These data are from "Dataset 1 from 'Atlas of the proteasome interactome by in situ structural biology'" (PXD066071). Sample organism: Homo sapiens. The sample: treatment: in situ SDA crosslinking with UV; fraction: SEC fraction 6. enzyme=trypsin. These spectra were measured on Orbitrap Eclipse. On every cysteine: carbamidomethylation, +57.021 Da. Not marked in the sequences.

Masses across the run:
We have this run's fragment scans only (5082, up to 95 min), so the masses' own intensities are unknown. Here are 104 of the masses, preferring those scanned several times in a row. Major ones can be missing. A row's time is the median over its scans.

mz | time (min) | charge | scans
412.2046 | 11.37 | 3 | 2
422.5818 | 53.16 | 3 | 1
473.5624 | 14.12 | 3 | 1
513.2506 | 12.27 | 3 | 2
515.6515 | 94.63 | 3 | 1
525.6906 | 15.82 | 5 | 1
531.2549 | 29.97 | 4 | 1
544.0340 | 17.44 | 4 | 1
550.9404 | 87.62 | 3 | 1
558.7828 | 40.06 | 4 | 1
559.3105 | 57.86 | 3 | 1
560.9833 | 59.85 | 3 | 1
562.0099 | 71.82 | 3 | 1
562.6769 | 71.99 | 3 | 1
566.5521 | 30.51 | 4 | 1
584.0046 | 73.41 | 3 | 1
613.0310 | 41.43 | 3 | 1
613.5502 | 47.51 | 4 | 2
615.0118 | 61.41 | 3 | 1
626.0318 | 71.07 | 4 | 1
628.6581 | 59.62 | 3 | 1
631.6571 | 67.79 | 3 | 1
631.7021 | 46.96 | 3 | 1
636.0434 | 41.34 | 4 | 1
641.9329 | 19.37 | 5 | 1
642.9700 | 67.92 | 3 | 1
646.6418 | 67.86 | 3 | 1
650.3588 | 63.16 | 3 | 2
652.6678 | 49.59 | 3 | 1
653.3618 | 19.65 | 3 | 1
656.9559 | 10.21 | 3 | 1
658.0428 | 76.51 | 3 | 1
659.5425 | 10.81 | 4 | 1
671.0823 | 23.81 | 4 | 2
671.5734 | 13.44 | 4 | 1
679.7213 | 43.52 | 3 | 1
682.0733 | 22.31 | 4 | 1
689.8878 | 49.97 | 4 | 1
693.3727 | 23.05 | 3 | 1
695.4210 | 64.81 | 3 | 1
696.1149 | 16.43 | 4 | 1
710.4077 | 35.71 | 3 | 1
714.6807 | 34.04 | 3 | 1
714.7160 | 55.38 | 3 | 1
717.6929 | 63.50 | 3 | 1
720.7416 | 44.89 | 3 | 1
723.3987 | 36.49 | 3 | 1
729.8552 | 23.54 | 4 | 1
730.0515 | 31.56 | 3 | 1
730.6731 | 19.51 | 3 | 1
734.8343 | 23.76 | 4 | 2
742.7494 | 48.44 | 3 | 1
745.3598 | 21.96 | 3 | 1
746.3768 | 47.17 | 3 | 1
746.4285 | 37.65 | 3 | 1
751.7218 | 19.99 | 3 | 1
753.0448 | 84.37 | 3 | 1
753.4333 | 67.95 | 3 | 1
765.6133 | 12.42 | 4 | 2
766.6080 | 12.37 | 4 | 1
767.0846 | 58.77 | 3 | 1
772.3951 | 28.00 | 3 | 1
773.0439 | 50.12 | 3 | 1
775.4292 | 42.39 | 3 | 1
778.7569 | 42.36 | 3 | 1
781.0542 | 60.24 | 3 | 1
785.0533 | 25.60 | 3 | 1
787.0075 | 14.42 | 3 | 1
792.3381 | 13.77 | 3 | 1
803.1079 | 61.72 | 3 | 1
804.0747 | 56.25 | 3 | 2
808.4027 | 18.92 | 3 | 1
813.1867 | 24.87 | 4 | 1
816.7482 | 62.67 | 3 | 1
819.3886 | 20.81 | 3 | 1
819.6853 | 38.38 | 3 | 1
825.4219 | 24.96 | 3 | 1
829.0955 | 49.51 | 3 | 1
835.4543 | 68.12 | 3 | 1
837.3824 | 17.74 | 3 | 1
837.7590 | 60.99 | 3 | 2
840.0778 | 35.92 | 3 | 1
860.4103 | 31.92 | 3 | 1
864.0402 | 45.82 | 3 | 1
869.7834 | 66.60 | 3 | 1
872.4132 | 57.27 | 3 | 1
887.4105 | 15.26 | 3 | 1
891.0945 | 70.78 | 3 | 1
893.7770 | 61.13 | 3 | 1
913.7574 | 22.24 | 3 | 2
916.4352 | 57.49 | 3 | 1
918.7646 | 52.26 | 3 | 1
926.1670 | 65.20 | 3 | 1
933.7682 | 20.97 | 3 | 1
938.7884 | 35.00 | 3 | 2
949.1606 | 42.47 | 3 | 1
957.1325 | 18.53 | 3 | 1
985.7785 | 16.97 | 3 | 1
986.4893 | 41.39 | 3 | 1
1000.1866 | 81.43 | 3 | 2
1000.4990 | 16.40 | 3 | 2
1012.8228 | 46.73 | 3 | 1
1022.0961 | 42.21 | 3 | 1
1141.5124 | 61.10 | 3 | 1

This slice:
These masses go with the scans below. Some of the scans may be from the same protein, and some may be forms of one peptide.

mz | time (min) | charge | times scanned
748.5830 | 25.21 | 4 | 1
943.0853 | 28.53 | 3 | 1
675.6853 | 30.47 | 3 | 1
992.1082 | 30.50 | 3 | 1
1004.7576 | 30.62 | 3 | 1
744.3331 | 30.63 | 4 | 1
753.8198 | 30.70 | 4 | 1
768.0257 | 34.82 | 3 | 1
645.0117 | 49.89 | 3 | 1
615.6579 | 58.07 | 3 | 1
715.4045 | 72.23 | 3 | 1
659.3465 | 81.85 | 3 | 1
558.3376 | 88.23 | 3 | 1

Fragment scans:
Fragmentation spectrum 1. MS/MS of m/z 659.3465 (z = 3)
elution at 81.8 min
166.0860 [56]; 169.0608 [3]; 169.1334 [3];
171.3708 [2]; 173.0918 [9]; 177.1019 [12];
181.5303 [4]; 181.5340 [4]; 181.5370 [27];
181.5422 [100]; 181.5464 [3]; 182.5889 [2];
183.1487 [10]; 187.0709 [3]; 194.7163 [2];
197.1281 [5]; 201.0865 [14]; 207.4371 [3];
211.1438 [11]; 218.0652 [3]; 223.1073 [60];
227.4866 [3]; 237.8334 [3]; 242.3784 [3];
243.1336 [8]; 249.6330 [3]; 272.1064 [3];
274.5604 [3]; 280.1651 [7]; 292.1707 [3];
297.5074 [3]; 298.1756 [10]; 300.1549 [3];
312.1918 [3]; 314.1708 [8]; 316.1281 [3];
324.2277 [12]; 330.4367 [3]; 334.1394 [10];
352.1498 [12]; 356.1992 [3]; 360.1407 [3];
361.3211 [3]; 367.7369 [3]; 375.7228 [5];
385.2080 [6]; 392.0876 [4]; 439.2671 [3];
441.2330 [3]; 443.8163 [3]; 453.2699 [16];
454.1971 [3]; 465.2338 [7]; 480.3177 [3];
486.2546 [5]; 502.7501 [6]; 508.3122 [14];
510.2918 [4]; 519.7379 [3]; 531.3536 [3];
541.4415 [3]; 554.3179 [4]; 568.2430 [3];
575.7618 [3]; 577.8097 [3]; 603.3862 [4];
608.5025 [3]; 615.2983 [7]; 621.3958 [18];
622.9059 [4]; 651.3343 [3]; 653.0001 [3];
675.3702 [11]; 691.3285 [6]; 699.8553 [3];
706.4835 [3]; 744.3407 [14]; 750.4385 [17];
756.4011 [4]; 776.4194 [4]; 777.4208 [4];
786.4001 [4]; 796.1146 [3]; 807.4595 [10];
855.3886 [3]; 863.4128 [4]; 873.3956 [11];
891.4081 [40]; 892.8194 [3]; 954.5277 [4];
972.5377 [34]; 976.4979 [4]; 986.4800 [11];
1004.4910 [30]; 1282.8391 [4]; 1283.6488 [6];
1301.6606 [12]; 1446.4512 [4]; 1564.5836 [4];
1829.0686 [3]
Peak annotations: y2 at 223.1073; y1 at 166.0860; b8 at 891.4081; y9 at 972.5377; b9 at 1004.4910; internal-PVTPIL at 621.3958; internal-PILE at 453.2699; b2 at 201.0865; b7 at 744.3407; internal-PVTPI at 508.3122; internal-PIL at 324.2277; b12 at 1301.6606; y3 at 352.1498; internal-LP at 211.1438; y6 at 675.3702; b8-H2O at 873.3956; b9-H2O at 986.4800; internal-PVT at 298.1756; y3-H2O at 334.1394; internal-LP-CO at 183.1487; a2 at 173.0918; b3 at 314.1708; internal-EL at 243.1336; y4 at 465.2338; internal-PVT-H2O at 280.1651; b6 at 615.2983; b12-H2O at 1283.6488; b4 at 385.2080; b5 at 486.2546; internal-PV at 197.1281; a9 at 976.4979; internal-PILEG at 510.2918; y9-H2O at 954.5277; a8 at 863.4128; y7 at 776.4194; internal-EG-H2O at 169.0608; internal-PV-CO at 169.1334; internal-LEG at 300.1549; internal-EG at 187.0709; internal-TEE at 360.1407; internal-TPI at 312.1918
ID: AELATEEFLPVTPILEGF
Conf.: secure
From: 26S proteasome non-ATPase regulatory subunit 2 (PSMD2, Q13200)

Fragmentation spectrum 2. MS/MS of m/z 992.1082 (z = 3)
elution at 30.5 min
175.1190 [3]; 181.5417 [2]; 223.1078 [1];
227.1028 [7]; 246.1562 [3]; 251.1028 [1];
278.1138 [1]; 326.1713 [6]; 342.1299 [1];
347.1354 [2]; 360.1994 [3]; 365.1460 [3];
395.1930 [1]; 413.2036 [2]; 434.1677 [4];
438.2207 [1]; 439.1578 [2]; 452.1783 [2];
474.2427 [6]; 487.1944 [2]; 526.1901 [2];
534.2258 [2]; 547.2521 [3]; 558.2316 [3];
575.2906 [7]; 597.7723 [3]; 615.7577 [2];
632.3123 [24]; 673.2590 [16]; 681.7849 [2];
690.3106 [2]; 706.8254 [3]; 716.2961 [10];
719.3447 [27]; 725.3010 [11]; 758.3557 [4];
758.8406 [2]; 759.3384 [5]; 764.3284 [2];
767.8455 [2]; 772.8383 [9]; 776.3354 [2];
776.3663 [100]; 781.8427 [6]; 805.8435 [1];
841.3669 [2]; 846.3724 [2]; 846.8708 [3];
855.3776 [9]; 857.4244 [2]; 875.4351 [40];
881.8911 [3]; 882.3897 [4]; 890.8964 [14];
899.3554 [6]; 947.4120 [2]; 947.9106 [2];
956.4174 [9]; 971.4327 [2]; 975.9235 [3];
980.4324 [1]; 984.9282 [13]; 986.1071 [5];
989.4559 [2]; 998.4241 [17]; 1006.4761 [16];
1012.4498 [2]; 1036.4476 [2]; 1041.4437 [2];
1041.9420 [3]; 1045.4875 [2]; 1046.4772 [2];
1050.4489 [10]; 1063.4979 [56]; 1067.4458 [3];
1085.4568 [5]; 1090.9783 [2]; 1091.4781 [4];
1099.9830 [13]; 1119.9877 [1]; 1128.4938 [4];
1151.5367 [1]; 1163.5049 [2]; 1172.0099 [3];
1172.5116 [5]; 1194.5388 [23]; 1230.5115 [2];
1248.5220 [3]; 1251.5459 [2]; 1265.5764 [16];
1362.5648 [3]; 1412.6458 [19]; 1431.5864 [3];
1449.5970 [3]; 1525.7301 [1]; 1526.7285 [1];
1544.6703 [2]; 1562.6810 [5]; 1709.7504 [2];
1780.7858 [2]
Peak annotations: y8 at 776.3663; y11 at 1063.4979; y9 at 875.4351; y7 at 719.3447; y6 at 632.3123; y12 at 1194.5388; y14 at 1412.6458; b9 at 998.4241; y10 at 1006.4761; b6 at 673.2590; y13 at 1265.5764; b16++ at 890.8964; b20++ at 1099.9830; b18++ at 984.9282; b13++ at 725.3010; b13-H2O++ at 716.2961; b19++ at 1050.4489; b17++ at 956.4174; b14-H2O++ at 772.8383; b15++ at 855.3776; internal-PE at 227.1028; y5 at 575.2906; internal-PEV at 326.1713; b14++ at 781.8427; b8 at 899.3554; y4 at 474.2427; y8-NH3 at 759.3384; parent-H2O+++ at 986.1071; b22++ isotope at 1172.5116; b10 at 1085.4568; b14 at 1562.6810; b16-NH3++ at 882.3897; b21++ at 1128.4938; y8-H2O at 758.3557; b20-NH3++ at 1091.4781; b10-H2O at 1067.4458; internal-SYN at 365.1460; y14++ at 706.8254; b16-H2O++ at 881.8911; b18-H2O++ at 975.9235; y1 at 175.1190; b22++ at 1172.0099; y2 at 246.1562; b13-H2O at 1431.5864; b11 at 1248.5220; b13 at 1449.5970; b19-NH3++ at 1041.9420; y3 at 360.1994; y12++ at 597.7723; b15-NH3++ at 846.8708; b5 at 558.2316; b12 at 1362.5648; y11-H2O at 1045.4875; y11-NH3 at 1046.4772; b14-H2O at 1544.6703; b12++ at 681.7849; b17-NH3++ at 947.9106; b20-H2O++ at 1090.9783; internal-SYNS at 452.1783; b15-H2O++ at 846.3724; b16 at 1780.7858; internal-HDAD at 439.1578; b15 at 1709.7504; b10-H2O++ at 534.2258; b19-H2O++ at 1041.4437; internal-SYN-H2O at 347.1354; b11-H2O at 1230.5115; y9-H2O at 857.4244; b17-H2O++ at 947.4120; internal-PEVS at 413.2036; b4 at 487.1944; b22-NH3++ at 1163.5049; internal-PEVSYN at 690.3106; y10-NH3 at 989.4559; b11-H2O++ at 615.7577; b21-NH3++ at 1119.9877; internal-SY-CO at 223.1078; internal-SY at 251.1028; internal-YN at 278.1138; y15 isotope at 1526.7285; internal-DPE at 342.1299; y22++ at 1151.5367; y9++ at 438.2207; y15 at 1525.7301; y19-NH3++ at 980.4324
ID: FSHDADPEVSYNSIFAMGMVGSGTNNAR
Conf.: secure
From: 26S proteasome non-ATPase regulatory subunit 2 (PSMD2, Q13200)

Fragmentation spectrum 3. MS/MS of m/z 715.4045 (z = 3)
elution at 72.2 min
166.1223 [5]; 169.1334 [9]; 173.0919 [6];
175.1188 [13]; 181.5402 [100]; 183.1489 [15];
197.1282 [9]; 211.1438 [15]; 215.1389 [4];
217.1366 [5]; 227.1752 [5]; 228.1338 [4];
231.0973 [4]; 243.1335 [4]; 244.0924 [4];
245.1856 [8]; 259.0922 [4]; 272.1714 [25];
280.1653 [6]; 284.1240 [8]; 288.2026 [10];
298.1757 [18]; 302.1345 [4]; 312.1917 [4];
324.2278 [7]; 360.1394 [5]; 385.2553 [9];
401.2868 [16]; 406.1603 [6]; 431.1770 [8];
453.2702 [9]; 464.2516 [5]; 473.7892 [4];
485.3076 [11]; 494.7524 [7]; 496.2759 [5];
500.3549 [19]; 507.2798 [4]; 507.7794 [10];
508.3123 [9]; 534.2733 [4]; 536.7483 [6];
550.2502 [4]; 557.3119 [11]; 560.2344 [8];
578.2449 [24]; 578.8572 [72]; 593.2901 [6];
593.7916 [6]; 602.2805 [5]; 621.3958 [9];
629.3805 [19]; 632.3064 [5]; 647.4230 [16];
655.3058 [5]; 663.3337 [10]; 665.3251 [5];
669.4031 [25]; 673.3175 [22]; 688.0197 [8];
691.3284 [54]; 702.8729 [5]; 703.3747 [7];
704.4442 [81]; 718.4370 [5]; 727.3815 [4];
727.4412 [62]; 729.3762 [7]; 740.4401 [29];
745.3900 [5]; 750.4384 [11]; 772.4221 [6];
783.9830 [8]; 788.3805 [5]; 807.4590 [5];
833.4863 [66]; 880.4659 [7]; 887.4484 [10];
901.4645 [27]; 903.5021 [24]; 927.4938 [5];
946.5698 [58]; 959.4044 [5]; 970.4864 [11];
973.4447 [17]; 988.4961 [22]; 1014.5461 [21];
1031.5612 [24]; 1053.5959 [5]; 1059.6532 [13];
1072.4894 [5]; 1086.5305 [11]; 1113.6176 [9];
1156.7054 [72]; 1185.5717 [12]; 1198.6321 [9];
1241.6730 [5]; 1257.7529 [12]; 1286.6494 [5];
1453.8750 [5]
Peak annotations: y6 at 704.4442; y10 at 1156.7054; y10++ at 578.8572; y7 at 833.4863; y13++ at 727.4412; y8 at 946.5698; b6 at 691.3284; b5 at 578.2449; b6-H2O at 673.3175; b9 at 988.4961; y4 at 500.3549; y11++ at 629.3805; internal-PVT at 298.1757; y5 at 647.4230; y3 at 401.2868; internal-LP at 211.1438; internal-LP-CO at 183.1489; y9 at 1059.6532; y1 at 175.1188; y11 at 1257.7529; b9-H2O at 970.4864; b8 at 887.4484; y2 at 288.2026; a6 at 663.3337; internal-PVTPI at 508.3123; internal-PVTPIL at 621.3958; b11 at 1198.6321; internal-PV at 197.1282; internal-PV-CO at 169.1334; internal-PILE at 453.2702; y14++ at 783.9830; b3-H2O at 284.1240; b4 at 431.1770; b5-H2O at 560.2344; internal-PIL at 324.2278; b2 at 173.0919; internal-PVT-H2O at 280.1653; internal-EEF at 406.1603; y13-H2O++ at 718.4370; internal-TEE at 360.1394; y13 at 1453.8750; b7 at 788.3805; internal-IL at 227.1752; internal-TE at 231.0973; y8++ at 473.7892; internal-TPI at 312.1917; internal-LE at 243.1335; b3 at 302.1345; a5 at 550.2502; internal-LE-CO at 215.1389; internal-EE at 259.0922
ID: ATEEFLPVTPILEGFVILR
Conf.: secure
From: 26S proteasome non-ATPase regulatory subunit 2 (PSMD2, Q13200)

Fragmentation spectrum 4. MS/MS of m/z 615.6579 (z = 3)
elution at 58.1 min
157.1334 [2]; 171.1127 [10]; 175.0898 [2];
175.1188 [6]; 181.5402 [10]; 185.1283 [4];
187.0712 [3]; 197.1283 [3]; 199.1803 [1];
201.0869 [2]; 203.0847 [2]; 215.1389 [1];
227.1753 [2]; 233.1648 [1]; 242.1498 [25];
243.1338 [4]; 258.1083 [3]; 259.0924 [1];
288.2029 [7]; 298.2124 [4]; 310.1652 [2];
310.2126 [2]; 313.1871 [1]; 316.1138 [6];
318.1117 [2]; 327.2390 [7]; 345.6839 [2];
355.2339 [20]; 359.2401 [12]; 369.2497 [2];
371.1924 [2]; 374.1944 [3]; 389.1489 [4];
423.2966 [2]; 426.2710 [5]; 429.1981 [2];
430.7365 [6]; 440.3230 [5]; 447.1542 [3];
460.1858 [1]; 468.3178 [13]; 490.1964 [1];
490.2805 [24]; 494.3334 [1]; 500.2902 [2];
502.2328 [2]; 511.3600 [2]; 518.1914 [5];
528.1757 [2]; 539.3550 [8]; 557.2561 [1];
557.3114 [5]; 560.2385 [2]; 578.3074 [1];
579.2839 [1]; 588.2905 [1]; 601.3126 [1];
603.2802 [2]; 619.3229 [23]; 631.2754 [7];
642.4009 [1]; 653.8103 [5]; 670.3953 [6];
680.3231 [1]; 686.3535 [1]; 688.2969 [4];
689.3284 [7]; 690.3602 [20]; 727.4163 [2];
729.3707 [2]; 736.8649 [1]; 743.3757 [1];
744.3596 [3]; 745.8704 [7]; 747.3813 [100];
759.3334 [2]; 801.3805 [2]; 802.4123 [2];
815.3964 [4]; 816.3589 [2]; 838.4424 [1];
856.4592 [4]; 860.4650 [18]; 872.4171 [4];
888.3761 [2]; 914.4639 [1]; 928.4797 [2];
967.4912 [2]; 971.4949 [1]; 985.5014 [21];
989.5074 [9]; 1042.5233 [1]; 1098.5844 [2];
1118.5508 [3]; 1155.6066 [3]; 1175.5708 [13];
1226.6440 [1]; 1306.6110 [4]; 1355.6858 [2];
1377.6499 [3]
Peak annotations: y7 at 747.3813; b3 at 242.1498; y4 at 490.2805; y5 at 619.3229; b10 at 985.5014; b4 at 355.2339; y6 at 690.3602; y8 at 860.4650; y11 at 1175.5708; b5 at 468.3178; y3 at 359.2401; b2 at 171.1127; y9 at 989.5074; b6 at 539.3550; y2 at 288.2029; y13++ at 689.3284; y14++ at 745.8704; a4 at 327.2390; y1 at 175.1188; y8++ at 430.7365; b7 at 670.3953; internal-GEE at 316.1138; y12++ at 653.8103; a5 at 440.3230; b9 at 856.4592; internal-IA at 185.1283; y12 at 1306.6110; internal-IAL at 298.2124; internal-AMGE at 389.1489; internal-EI at 243.1338; y10 at 1118.5508; internal-GE at 187.0712; b12 at 1155.6066; y13 at 1377.6499; internal-MGEE at 447.1542; internal-GAE at 258.1083; y7++ at 374.1944; y15++ at 802.4123; internal-ALIA at 369.2497; internal-MGE at 318.1117; b8 at 727.4163; y7-H2O at 729.3707; b11 at 1098.5844; b14 at 1355.6858; internal-IA-CO at 157.1334; internal-EIGA at 371.1924; internal-GEEI at 429.1981; internal-AM-CO at 175.0898; internal-AE at 201.0869; internal-AM at 203.0847; b10-H2O at 967.4912; y6++ at 345.6839; a6 at 511.3600; internal-LI at 227.1753; y5++ at 310.1652; a7 at 642.4009; y5-H2O at 601.3126; y13-H2O++ at 680.3231; internal-LI-CO at 199.1803; y9-H2O at 971.4949; b13 at 1226.6440; internal-EE at 259.0924; internal-EI-CO at 215.1389; y11++ at 588.2905; y14-H2O++ at 736.8649; b9-H2O at 838.4424; y11-H2O++ at 579.2839
ID: GIALIAMGEEIGAEMALR
Conf.: secure
From: 26S proteasome non-ATPase regulatory subunit 2 (PSMD2, Q13200)

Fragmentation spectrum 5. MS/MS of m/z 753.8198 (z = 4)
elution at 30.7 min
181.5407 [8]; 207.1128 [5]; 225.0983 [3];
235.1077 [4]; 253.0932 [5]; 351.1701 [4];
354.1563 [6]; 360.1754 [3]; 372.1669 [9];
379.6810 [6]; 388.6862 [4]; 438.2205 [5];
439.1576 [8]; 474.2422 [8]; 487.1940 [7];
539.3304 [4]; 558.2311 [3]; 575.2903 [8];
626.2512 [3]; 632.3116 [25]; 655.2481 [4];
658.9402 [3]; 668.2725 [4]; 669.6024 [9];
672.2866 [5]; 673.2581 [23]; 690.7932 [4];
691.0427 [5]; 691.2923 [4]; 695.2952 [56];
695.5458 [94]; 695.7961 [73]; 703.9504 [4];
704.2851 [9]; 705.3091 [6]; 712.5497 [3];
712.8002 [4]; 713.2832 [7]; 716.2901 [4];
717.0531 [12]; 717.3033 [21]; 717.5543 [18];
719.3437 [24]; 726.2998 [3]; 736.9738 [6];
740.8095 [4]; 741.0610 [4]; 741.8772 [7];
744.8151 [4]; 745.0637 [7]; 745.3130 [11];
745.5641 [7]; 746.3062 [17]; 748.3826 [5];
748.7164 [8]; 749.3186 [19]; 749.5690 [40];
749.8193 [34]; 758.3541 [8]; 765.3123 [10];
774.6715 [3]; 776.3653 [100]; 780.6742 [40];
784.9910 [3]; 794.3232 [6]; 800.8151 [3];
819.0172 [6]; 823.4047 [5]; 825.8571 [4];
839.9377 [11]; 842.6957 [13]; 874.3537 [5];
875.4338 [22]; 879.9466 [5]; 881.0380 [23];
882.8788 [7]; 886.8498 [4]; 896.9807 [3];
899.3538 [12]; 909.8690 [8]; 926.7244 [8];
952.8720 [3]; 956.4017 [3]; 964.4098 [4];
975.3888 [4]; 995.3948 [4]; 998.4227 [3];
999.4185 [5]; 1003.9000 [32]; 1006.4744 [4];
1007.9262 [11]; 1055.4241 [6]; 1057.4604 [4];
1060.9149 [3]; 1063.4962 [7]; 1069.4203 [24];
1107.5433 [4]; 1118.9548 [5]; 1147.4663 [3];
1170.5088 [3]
Peak annotations: none made
ID: no confident match

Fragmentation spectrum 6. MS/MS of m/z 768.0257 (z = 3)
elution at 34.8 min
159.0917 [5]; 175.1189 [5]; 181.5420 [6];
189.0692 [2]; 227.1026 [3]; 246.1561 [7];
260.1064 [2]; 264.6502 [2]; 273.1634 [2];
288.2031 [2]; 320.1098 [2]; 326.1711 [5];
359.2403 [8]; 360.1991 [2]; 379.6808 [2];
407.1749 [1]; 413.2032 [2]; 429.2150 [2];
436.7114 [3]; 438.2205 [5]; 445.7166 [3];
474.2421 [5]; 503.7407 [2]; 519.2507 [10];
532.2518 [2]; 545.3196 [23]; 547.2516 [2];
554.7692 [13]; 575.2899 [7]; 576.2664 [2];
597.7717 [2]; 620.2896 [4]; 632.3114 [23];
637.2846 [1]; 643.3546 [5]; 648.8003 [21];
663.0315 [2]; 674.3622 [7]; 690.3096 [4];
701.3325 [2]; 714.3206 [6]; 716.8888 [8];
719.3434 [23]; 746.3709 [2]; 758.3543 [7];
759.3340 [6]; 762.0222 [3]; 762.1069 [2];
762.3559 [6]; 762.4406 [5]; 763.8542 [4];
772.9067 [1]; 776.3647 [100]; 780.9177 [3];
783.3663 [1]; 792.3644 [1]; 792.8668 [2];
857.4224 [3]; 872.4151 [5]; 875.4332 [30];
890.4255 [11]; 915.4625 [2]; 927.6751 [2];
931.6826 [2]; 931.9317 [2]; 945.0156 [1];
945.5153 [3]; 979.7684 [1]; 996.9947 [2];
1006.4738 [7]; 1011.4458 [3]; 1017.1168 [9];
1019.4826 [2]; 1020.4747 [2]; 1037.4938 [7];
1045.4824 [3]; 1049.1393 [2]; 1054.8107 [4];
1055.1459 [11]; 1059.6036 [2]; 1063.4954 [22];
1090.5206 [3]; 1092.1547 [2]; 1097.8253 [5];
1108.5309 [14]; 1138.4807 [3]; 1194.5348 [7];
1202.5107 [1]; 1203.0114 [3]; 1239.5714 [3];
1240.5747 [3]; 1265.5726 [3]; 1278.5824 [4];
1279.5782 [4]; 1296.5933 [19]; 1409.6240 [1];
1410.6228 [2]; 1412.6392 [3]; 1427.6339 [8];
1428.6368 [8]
Against scan 2, the neutral mass is about 672.25 Da lighter. Shared peaks include scan 2's y9, y9++, y10, y11, y12, y12++, y13 and y14. Shifted by that mass: scan 2's b8 to 227.1026 (b2 here), b9 to 326.1711 (b3 here), b10 to 413.2032 (b4 here), b11 to 576.2664 (b5 here), b12 to 690.3096 (b6 here).
Peak annotations: y8 at 776.3647; y9 at 875.4332; y7 at 719.3434; y6 at 632.3114; y11 at 1063.4954; b12 at 1296.5933; b10 at 1108.5309; b8 at 890.4255; b13 isotope at 1428.6368; b13 at 1427.6339; y8-H2O at 758.3543; y2 at 246.1561; y10 at 1006.4738; y5 at 575.2899; b9 at 1037.4938; y12 at 1194.5348; b7-H2O at 759.3340; parent-NH3+++ at 762.3559; b3 at 326.1711; b8-H2O at 872.4151; y4 at 474.2421; y9++ at 438.2205; y1 at 175.1189; b6 at 690.3096; b12-NH3 at 1279.5782; b12-H2O at 1278.5824; y13 at 1265.5726; b2 at 227.1026; y11-H2O at 1045.4824; parent-H2O+++ at 762.0222; y14 at 1412.6392; y9-H2O at 857.4224; b10-H2O at 1090.5206; b11 isotope at 1240.5747; b11 at 1239.5714; internal-MG at 189.0692; b4 at 413.2032; internal-AMG at 260.1064; y9-H2O++ at 429.2150; internal-MGM at 320.1098; b5 at 576.2664; b13-H2O isotope at 1410.6228; y3 at 360.1991; y11++ at 532.2518; b9-NH3 at 1020.4747; y7-H2O at 701.3325; y8-H2O++ at 379.6808; y10++ at 503.7407; y12++ at 597.7717; b9-H2O at 1019.4826; internal-FAMG at 407.1749; b13-H2O at 1409.6240
ID: PEVSYNSIFAMGMVGSGTNNAR
Conf.: secure
From: 26S proteasome non-ATPase regulatory subunit 2 (PSMD2, Q13200)

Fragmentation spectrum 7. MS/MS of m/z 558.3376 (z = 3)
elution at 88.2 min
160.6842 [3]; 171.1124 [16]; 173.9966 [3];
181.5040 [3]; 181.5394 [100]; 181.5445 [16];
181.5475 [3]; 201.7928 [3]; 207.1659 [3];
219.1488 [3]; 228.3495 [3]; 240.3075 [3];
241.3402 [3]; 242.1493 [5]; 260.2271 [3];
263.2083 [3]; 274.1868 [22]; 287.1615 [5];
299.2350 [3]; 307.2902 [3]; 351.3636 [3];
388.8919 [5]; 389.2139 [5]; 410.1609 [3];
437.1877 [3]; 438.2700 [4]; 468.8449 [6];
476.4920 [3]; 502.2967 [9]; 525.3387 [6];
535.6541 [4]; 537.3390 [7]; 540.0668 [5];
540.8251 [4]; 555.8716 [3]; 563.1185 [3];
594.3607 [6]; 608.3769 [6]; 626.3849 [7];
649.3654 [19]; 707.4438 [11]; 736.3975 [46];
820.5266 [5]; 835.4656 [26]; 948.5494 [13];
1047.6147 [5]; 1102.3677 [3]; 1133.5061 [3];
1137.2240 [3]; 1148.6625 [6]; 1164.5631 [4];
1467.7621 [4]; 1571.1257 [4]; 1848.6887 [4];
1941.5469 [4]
Peak annotations: y6 at 736.3975; y7 at 835.4656; y2 at 274.1868; y5 at 649.3654; b2 at 171.1124; y8 at 948.5494; b8-H2O at 707.4438; y4 at 502.2967; b7 at 626.3849; y10 at 1148.6625; b6 at 525.3387; b7-H2O at 608.3769; y3 at 389.2139; b3 at 242.1493; y9 at 1047.6147; b9-H2O at 820.5266
ID: AVAGLLTVLVSFLDVR
Conf.: secure
From: 26S proteasome non-ATPase regulatory subunit 2 (PSMD2, Q13200)

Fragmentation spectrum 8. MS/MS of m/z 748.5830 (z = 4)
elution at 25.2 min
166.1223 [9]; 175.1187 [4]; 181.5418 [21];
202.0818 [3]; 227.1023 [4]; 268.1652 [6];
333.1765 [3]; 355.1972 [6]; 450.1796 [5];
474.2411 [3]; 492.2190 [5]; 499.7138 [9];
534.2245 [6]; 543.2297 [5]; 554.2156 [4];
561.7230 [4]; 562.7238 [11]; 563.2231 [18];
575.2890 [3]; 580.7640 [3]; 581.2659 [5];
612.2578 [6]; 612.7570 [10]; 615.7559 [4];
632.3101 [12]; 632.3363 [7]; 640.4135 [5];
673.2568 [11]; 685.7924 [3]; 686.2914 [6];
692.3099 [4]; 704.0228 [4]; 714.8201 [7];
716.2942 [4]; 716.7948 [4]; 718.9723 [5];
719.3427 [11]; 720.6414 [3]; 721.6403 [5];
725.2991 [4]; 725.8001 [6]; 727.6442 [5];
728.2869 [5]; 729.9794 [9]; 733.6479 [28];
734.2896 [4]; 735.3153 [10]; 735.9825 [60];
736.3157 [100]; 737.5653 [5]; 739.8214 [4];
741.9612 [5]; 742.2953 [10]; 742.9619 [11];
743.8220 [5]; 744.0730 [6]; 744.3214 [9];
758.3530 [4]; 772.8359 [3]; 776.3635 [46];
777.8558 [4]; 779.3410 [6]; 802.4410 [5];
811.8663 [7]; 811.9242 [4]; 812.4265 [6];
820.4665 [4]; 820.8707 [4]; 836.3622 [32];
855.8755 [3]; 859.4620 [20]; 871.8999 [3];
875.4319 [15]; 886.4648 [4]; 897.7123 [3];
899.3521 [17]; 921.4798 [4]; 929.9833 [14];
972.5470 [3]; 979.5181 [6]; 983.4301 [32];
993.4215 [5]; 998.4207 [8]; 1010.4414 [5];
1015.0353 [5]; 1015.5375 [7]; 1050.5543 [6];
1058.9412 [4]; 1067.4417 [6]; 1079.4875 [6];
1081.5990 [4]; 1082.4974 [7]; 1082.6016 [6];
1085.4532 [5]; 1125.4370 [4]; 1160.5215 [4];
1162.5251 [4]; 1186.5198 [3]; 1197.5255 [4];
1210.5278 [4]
Peak annotations: y8 at 776.3635; b8 at 899.3521; y9 at 875.4319; y6 at 632.3101; b6 at 673.2568; y7 at 719.3427; b9++ at 499.7138; parent-NH3++++ isotope at 744.3214; b9 at 998.4207; y14++ at 714.8201; parent-NH3++++ at 744.0730; y11 at 1079.4875; b10-H2O at 1067.4417; b10-H2O++ at 534.2245; b13++ isotope at 725.8001; b10++ at 543.2297; b8++ at 450.1796; b10 at 1085.4532; parent-H2O++++ at 743.8220; y8-H2O at 758.3530; b13-H2O++ isotope at 716.7948; b11-H2O++ at 615.7559; b13-H2O++ at 716.2942; y12 at 1210.5278; b13++ at 725.2991; y1 at 175.1187; y5 at 575.2890; internal-GSG at 202.0818; b14-H2O++ at 772.8359; y17++ at 871.8999; y4 at 474.2411
ID: FSHDADPEVSYNSIFAMGM[+15.9949]VGSGTNNAR via the M+1 peak
Conf.: probable
From: 26S proteasome non-ATPase regulatory subunit 2 (PSMD2, Q13200)

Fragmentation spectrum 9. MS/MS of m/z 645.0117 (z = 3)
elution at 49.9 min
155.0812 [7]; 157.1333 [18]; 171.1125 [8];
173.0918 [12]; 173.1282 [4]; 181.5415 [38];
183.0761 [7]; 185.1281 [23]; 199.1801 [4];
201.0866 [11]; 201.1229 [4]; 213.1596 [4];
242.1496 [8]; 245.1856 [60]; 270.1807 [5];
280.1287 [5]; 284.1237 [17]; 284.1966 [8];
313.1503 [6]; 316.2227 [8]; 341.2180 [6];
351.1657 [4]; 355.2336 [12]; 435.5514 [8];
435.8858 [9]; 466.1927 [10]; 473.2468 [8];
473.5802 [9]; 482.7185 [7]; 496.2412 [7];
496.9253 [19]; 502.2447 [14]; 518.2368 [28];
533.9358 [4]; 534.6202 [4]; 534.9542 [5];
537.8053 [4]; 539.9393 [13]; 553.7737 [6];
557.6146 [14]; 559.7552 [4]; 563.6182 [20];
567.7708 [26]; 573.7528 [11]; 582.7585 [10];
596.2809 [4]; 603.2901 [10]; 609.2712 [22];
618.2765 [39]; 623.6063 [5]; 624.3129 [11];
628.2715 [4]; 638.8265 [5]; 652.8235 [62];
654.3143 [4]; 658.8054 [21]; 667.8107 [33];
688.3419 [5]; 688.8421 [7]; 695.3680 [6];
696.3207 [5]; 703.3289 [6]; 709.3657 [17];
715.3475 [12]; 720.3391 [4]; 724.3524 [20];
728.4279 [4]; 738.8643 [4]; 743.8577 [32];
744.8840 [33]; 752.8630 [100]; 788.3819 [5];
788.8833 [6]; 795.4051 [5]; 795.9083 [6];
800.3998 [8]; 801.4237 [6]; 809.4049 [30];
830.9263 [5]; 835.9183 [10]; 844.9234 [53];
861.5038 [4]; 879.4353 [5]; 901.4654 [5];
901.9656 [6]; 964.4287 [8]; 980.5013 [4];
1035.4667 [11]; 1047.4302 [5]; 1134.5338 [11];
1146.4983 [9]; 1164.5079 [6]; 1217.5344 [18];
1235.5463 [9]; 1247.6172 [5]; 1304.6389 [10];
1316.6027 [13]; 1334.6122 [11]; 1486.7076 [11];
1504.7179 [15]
Peak annotations: b16++ at 752.8630; y2 at 245.1856; b18++ at 844.9234; b13++ at 618.2765; b14++ at 667.8107; b16-H2O++ at 743.8577; b17++ at 809.4049; internal-IA at 185.1281; b13-H2O++ at 609.2712; b14-H2O++ at 658.8054; b15++ at 724.3524; b13-H2O at 1217.5344; internal-IA-CO at 157.1333; internal-PAD at 284.1237; b16 at 1504.7179; b14-H2O at 1316.6027; a2 at 173.0918; internal-LGIA at 355.2336; b15-H2O++ at 715.3475; b14 at 1334.6122; b12-H2O++ at 573.7528; b16-H2O at 1486.7076; b2 at 201.0866; b12++ at 582.7585; b18-H2O++ at 835.9183; b5-H2O at 466.1927; b13 at 1235.5463; b12-H2O at 1146.4983; internal-GIA at 242.1496; b17-H2O++ at 800.3998; internal-AVL at 284.1966; y3 at 316.2227; internal-VA at 171.1125; b2-H2O at 183.0761; b19++ isotope at 901.9656; b12 at 1164.5079; internal-AVLG at 341.2180; b11-H2O at 1047.4302; b19++ at 901.4654; b3-H2O at 280.1287; internal-VAV at 270.1807; internal-VL at 213.1596; b4-H2O at 351.1657
ID: EAPADMGAHQGVAVLGIALI
Conf.: probable
From: 26S proteasome non-ATPase regulatory subunit 2 (PSMD2, Q13200)

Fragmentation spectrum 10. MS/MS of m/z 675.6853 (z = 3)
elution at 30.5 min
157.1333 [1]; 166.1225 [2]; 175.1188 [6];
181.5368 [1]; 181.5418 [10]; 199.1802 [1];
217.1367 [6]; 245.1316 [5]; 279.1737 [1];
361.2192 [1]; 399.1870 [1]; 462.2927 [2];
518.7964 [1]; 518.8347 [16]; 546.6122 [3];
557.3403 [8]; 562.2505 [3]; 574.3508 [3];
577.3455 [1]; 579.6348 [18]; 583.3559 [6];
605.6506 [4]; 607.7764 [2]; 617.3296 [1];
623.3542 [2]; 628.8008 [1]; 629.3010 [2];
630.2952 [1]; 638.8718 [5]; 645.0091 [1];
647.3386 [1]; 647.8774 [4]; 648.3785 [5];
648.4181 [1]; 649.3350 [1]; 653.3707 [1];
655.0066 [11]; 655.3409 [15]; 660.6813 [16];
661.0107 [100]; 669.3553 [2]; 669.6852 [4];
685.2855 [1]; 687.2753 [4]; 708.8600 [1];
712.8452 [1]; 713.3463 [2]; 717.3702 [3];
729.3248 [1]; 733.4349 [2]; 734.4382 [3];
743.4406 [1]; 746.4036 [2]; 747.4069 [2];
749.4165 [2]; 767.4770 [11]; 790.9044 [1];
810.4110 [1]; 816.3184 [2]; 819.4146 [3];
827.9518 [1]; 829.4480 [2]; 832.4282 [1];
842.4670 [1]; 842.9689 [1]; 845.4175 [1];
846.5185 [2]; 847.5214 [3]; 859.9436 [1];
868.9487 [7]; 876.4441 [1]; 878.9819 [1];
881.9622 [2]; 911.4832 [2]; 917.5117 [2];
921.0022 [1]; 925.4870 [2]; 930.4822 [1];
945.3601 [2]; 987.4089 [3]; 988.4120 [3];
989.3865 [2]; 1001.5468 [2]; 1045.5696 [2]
Peak annotations: y9++ at 518.8347; y7 at 767.4770; y5 at 557.3403; y1 at 175.1188; y10++ at 583.3559; a2 at 217.1367; y11++ isotope at 648.3785; y11-H2O++ at 638.8718; b2 at 245.1316; parent-H2O+++ at 669.6852; y11++ at 647.8774; y12++ at 717.3702; y10-H2O++ at 574.3508; y15-H2O++ at 881.9622; y8++ at 462.2927; b8 at 989.3865; y12-NH3++ at 708.8600; y5++ at 279.1737; y13++ at 790.9044; y3 at 361.2192; y14-H2O++ at 832.4282
ID: MLVTFDEELRPLPVSVR + an aluminium ion in place of three protons (+23.958 Da) (site open)
Conf.: probable
From: 26S proteasome non-ATPase regulatory subunit 2 (PSMD2, Q13200)

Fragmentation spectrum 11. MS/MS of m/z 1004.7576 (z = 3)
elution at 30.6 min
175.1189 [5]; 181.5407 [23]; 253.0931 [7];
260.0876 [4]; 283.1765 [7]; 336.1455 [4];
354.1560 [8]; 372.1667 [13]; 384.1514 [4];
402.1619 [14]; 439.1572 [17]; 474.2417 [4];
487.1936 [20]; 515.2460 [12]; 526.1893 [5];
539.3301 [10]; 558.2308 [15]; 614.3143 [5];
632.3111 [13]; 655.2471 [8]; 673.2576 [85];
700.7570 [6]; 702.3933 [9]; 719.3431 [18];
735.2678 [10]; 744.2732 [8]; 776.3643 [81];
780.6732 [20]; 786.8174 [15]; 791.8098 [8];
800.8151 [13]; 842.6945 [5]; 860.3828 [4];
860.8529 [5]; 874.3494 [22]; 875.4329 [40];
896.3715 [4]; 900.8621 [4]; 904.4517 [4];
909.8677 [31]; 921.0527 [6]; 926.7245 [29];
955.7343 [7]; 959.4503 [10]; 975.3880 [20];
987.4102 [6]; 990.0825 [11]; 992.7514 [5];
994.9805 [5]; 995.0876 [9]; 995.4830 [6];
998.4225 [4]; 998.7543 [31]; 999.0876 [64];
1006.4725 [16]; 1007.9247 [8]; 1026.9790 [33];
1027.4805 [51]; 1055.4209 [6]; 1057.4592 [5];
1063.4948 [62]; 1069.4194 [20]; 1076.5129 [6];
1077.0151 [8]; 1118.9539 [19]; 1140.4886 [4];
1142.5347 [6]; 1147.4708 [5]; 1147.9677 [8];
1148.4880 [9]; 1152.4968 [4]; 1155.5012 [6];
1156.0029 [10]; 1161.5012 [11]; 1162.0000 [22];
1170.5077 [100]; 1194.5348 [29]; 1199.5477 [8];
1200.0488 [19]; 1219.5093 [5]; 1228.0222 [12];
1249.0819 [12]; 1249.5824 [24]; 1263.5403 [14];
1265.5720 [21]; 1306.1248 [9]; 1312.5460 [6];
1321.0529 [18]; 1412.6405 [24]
Peak annotations: none made
ID: no reliable match

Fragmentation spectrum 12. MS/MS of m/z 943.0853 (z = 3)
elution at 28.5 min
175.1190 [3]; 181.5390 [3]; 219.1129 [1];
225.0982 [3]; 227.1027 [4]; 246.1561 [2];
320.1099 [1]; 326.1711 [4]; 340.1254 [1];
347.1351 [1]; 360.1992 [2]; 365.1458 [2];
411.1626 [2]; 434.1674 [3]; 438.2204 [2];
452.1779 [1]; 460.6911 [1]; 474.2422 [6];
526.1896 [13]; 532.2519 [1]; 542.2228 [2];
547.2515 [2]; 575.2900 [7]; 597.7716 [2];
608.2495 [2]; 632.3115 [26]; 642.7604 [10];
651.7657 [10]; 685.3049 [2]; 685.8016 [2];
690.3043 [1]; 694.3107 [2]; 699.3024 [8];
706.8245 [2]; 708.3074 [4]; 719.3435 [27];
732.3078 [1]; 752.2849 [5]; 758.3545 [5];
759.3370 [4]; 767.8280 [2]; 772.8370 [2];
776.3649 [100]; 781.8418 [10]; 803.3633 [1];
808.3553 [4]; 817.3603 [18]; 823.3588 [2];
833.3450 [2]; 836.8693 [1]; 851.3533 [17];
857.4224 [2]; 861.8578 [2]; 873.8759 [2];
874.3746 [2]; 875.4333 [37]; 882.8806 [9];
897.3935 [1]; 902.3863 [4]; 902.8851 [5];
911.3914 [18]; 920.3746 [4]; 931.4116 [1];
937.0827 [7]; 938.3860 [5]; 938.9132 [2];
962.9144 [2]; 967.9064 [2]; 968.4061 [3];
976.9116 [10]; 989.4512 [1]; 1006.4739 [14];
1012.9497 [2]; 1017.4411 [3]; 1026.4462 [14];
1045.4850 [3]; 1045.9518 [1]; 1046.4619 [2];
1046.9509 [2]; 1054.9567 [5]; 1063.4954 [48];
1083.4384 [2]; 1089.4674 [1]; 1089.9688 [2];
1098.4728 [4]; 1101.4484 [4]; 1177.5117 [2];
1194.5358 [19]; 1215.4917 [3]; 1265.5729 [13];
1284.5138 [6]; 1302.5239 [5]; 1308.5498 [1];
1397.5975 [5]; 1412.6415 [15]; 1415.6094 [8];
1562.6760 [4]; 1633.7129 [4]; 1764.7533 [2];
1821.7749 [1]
Against scan 2, this peptide measures about 147.07 Da lighter. Shared peaks include that scan's y9++, y10, y11, y12, y12++, y13, y14 and y14++. Shifted by that mass: that scan's b4 to 340.1254 (b3 here), b5 to 411.1626 (b4 here), b6 to 526.1896 (b5 here), b8 to 752.2849 (b7 here), b9 to 851.3533 (b8 here).
Peak annotations: y8 at 776.3649; y11 at 1063.4954; y9 at 875.4333; y7 at 719.3435; y6 at 632.3115; y12 at 1194.5358; b17++ at 911.3914; b15++ at 817.3603; b8 at 851.3533; y14 at 1412.6415; b19++ at 1026.4462; y10 at 1006.4739; b5 at 526.1896; y13 at 1265.5729; b12-H2O++ at 642.7604; b12++ at 651.7657; b18++ at 976.9116; b14++ at 781.8418; b16++ at 882.8806; b13 at 1415.6094; b13-H2O++ at 699.3024; y5 at 575.2900; parent-H2O+++ at 937.0827; b12-H2O at 1284.5138; y4 at 474.2422; b12 at 1302.5239; b7 at 752.2849; b9 at 938.3860; b17-NH3++ at 902.8851; b20++ at 1054.9567; y8-H2O at 758.3545; b13-H2O at 1397.5975; b15 at 1633.7129; b14 at 1562.6760; b15-H2O++ at 808.3553; b13++ at 708.3074; b10 at 1101.4484; b21++ at 1098.4728; internal-PE at 227.1027; b9-H2O at 920.3746; b17-H2O++ at 902.3863; internal-PEV at 326.1711; y8-NH3 at 759.3370; b11 at 1215.4917; b18-NH3++ at 968.4061; y1 at 175.1190; b2 at 225.0982; y11-H2O at 1045.4850; b19-H2O++ at 1017.4411; y2 at 246.1561; y3 at 360.1992; b16-NH3++ at 874.3746; y14++ at 706.8245; y12++ at 597.7716; y11-NH3 at 1046.4619; internal-SYN at 365.1458; b14-H2O++ at 772.8370; b8-H2O at 833.3450; b10-H2O at 1083.4384; b21-NH3++ at 1089.9688; b23++ at 1177.5117; b16 at 1764.7533; y9-H2O at 857.4224; b18-H2O++ at 967.9064; y9++ at 438.2204; b16-H2O++ at 873.8759; b4 at 411.1626; b11++ at 608.2495; a8 at 823.3588; b10-H2O++ at 542.2228; b3 at 340.1254; internal-FA at 219.1129; y10-NH3 at 989.4512; b17 at 1821.7749; y11++ at 532.2519; internal-MGM at 320.1099; internal-SYN-H2O at 347.1351; b9-H2O++ at 460.6911; internal-SYNS at 452.1779; b21-H2O++ at 1089.4674; b20-H2O++ at 1045.9518
ID: SHDADPEVSYNSIFAMGMVGSGTNNAR
Conf.: secure
From: 26S proteasome non-ATPase regulatory subunit 2 (PSMD2, Q13200)

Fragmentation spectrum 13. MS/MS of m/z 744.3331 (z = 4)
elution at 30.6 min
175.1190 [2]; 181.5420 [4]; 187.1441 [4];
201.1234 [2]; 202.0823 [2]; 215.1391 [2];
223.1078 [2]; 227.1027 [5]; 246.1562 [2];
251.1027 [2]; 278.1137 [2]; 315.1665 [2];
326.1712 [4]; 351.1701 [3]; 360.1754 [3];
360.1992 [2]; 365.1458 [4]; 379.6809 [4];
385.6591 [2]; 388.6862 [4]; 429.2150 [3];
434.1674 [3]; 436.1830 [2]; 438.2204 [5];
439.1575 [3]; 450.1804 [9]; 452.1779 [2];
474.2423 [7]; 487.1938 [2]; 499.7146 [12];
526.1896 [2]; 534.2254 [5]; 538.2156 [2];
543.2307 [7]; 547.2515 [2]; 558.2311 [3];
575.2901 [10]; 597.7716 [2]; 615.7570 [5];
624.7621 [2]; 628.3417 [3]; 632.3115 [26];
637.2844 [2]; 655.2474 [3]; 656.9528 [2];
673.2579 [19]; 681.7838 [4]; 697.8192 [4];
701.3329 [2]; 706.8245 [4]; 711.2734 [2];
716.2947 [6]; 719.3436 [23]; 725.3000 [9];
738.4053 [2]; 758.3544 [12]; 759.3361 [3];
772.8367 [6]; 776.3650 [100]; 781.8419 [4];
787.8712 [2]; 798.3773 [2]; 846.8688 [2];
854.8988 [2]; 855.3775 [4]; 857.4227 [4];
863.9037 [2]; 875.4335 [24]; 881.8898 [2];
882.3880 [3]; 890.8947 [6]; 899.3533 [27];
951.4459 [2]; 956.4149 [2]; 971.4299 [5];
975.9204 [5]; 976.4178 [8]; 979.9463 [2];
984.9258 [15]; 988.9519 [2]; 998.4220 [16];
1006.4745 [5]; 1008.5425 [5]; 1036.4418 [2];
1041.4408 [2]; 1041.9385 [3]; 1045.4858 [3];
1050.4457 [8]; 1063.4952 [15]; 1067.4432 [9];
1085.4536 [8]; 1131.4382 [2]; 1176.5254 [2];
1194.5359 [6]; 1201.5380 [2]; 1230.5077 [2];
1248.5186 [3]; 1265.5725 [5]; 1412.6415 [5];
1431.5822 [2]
Same neutral mass as scan 2, at another charge and at about the same time. Shared peaks include that scan's y9++, y10, y11, y12, y12++, y13, y14 and y14++.
Peak annotations: y8 at 776.3650; b8 at 899.3533; y6 at 632.3115; y9 at 875.4335; y7 at 719.3436; b6 at 673.2579; b9 at 998.4220; y11 at 1063.4952; b18++ at 984.9258; y8-H2O at 758.3544; b9++ at 499.7146; y5 at 575.2901; b10-H2O at 1067.4432; b13++ at 725.3000; b8++ at 450.1804; b10 at 1085.4536; b19++ at 1050.4457; b18-NH3++ at 976.4178; b10++ at 543.2307; y4 at 474.2423; b13-H2O++ at 716.2947; y12 at 1194.5359; b16++ at 890.8947; b14-H2O++ at 772.8367; b10-H2O++ at 534.2254; internal-PE at 227.1027; b11-H2O++ at 615.7570; b18-H2O++ at 975.9204; y9++ at 438.2204; y10 at 1006.4745; y14 at 1412.6415; y13 at 1265.5725; y8-H2O++ at 379.6809; y9-H2O at 857.4227; y8++ at 388.6862; b12++ at 681.7838; internal-PEV at 326.1712; b14++ at 781.8419; b15++ at 855.3775; y14++ at 706.8245; y14-H2O++ at 697.8192; internal-SYN at 365.1458; b19-NH3++ at 1041.9385; y9-H2O++ at 429.2150; y11-H2O at 1045.4858; b16-NH3++ at 882.3880; y8-NH3 at 759.3361; b6-H2O at 655.2474; internal-HDAD at 439.1575; y7-H2O++ at 351.1701; b5 at 558.2311; b11 at 1248.5186; y7++ at 360.1754; internal-SY-CO at 223.1078; b17++ at 956.4149; y1 at 175.1190; internal-NS at 202.0823; y17++ at 863.9037; b11++ at 624.7621; internal-SYNS at 452.1779; b7++ at 385.6591; y7-H2O at 701.3329; y12++ at 597.7716; y17-H2O++ at 854.8988; b19-H2O++ at 1041.4408; internal-SI at 201.1234; internal-YN at 278.1137; internal-SY at 251.1027; y3 at 360.1992; b4 at 487.1938; internal-NSI at 315.1665; y19-H2O++ at 979.9463; y2 at 246.1562; y19++ at 988.9519; b15-NH3++ at 846.8688; y12-H2O at 1176.5254; b16-H2O++ at 881.8898; b11-H2O at 1230.5077; b13-H2O at 1431.5822
ID: FSHDADPEVSYNSIFAMGMVGSGTNNAR
Conf.: secure
From: 26S proteasome non-ATPase regulatory subunit 2 (PSMD2, Q13200)

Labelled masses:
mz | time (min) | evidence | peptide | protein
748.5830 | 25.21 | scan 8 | FSHDADPEVSYNSIFAMGM[+15.9949]VGSGTNNAR via the M+1 peak | PSMD2
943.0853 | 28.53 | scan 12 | SHDADPEVSYNSIFAMGMVGSGTNNAR | PSMD2
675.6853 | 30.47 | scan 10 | MLVTFDEELRPLPVSVR, carrying an aluminium ion in place of three protons (+23.958 Da) at an undetermined site | PSMD2
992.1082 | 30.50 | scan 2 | FSHDADPEVSYNSIFAMGMVGSGTNNAR | PSMD2
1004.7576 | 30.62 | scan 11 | not assigned | -
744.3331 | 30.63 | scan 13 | FSHDADPEVSYNSIFAMGMVGSGTNNAR | PSMD2
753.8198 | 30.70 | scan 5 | not assigned | -
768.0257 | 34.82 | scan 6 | PEVSYNSIFAMGMVGSGTNNAR | PSMD2
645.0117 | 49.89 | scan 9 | EAPADMGAHQGVAVLGIALI | PSMD2
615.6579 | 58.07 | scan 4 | GIALIAMGEEIGAEMALR | PSMD2
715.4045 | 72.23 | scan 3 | ATEEFLPVTPILEGFVILR | PSMD2
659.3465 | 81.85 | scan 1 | AELATEEFLPVTPILEGF | PSMD2
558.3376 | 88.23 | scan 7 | AVAGLLTVLVSFLDVR | PSMD2

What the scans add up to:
- Scans 1, 2, 3, 4, 6, 7, 8, 9, 10, 12 and 13: 9 peptides of 26S proteasome non-ATPase regulatory subunit 2 (PSMD2, Q13200). These scans cover residues 641-673, 713-740, 792-807, 829-845 and 880-901 of its 908 residues.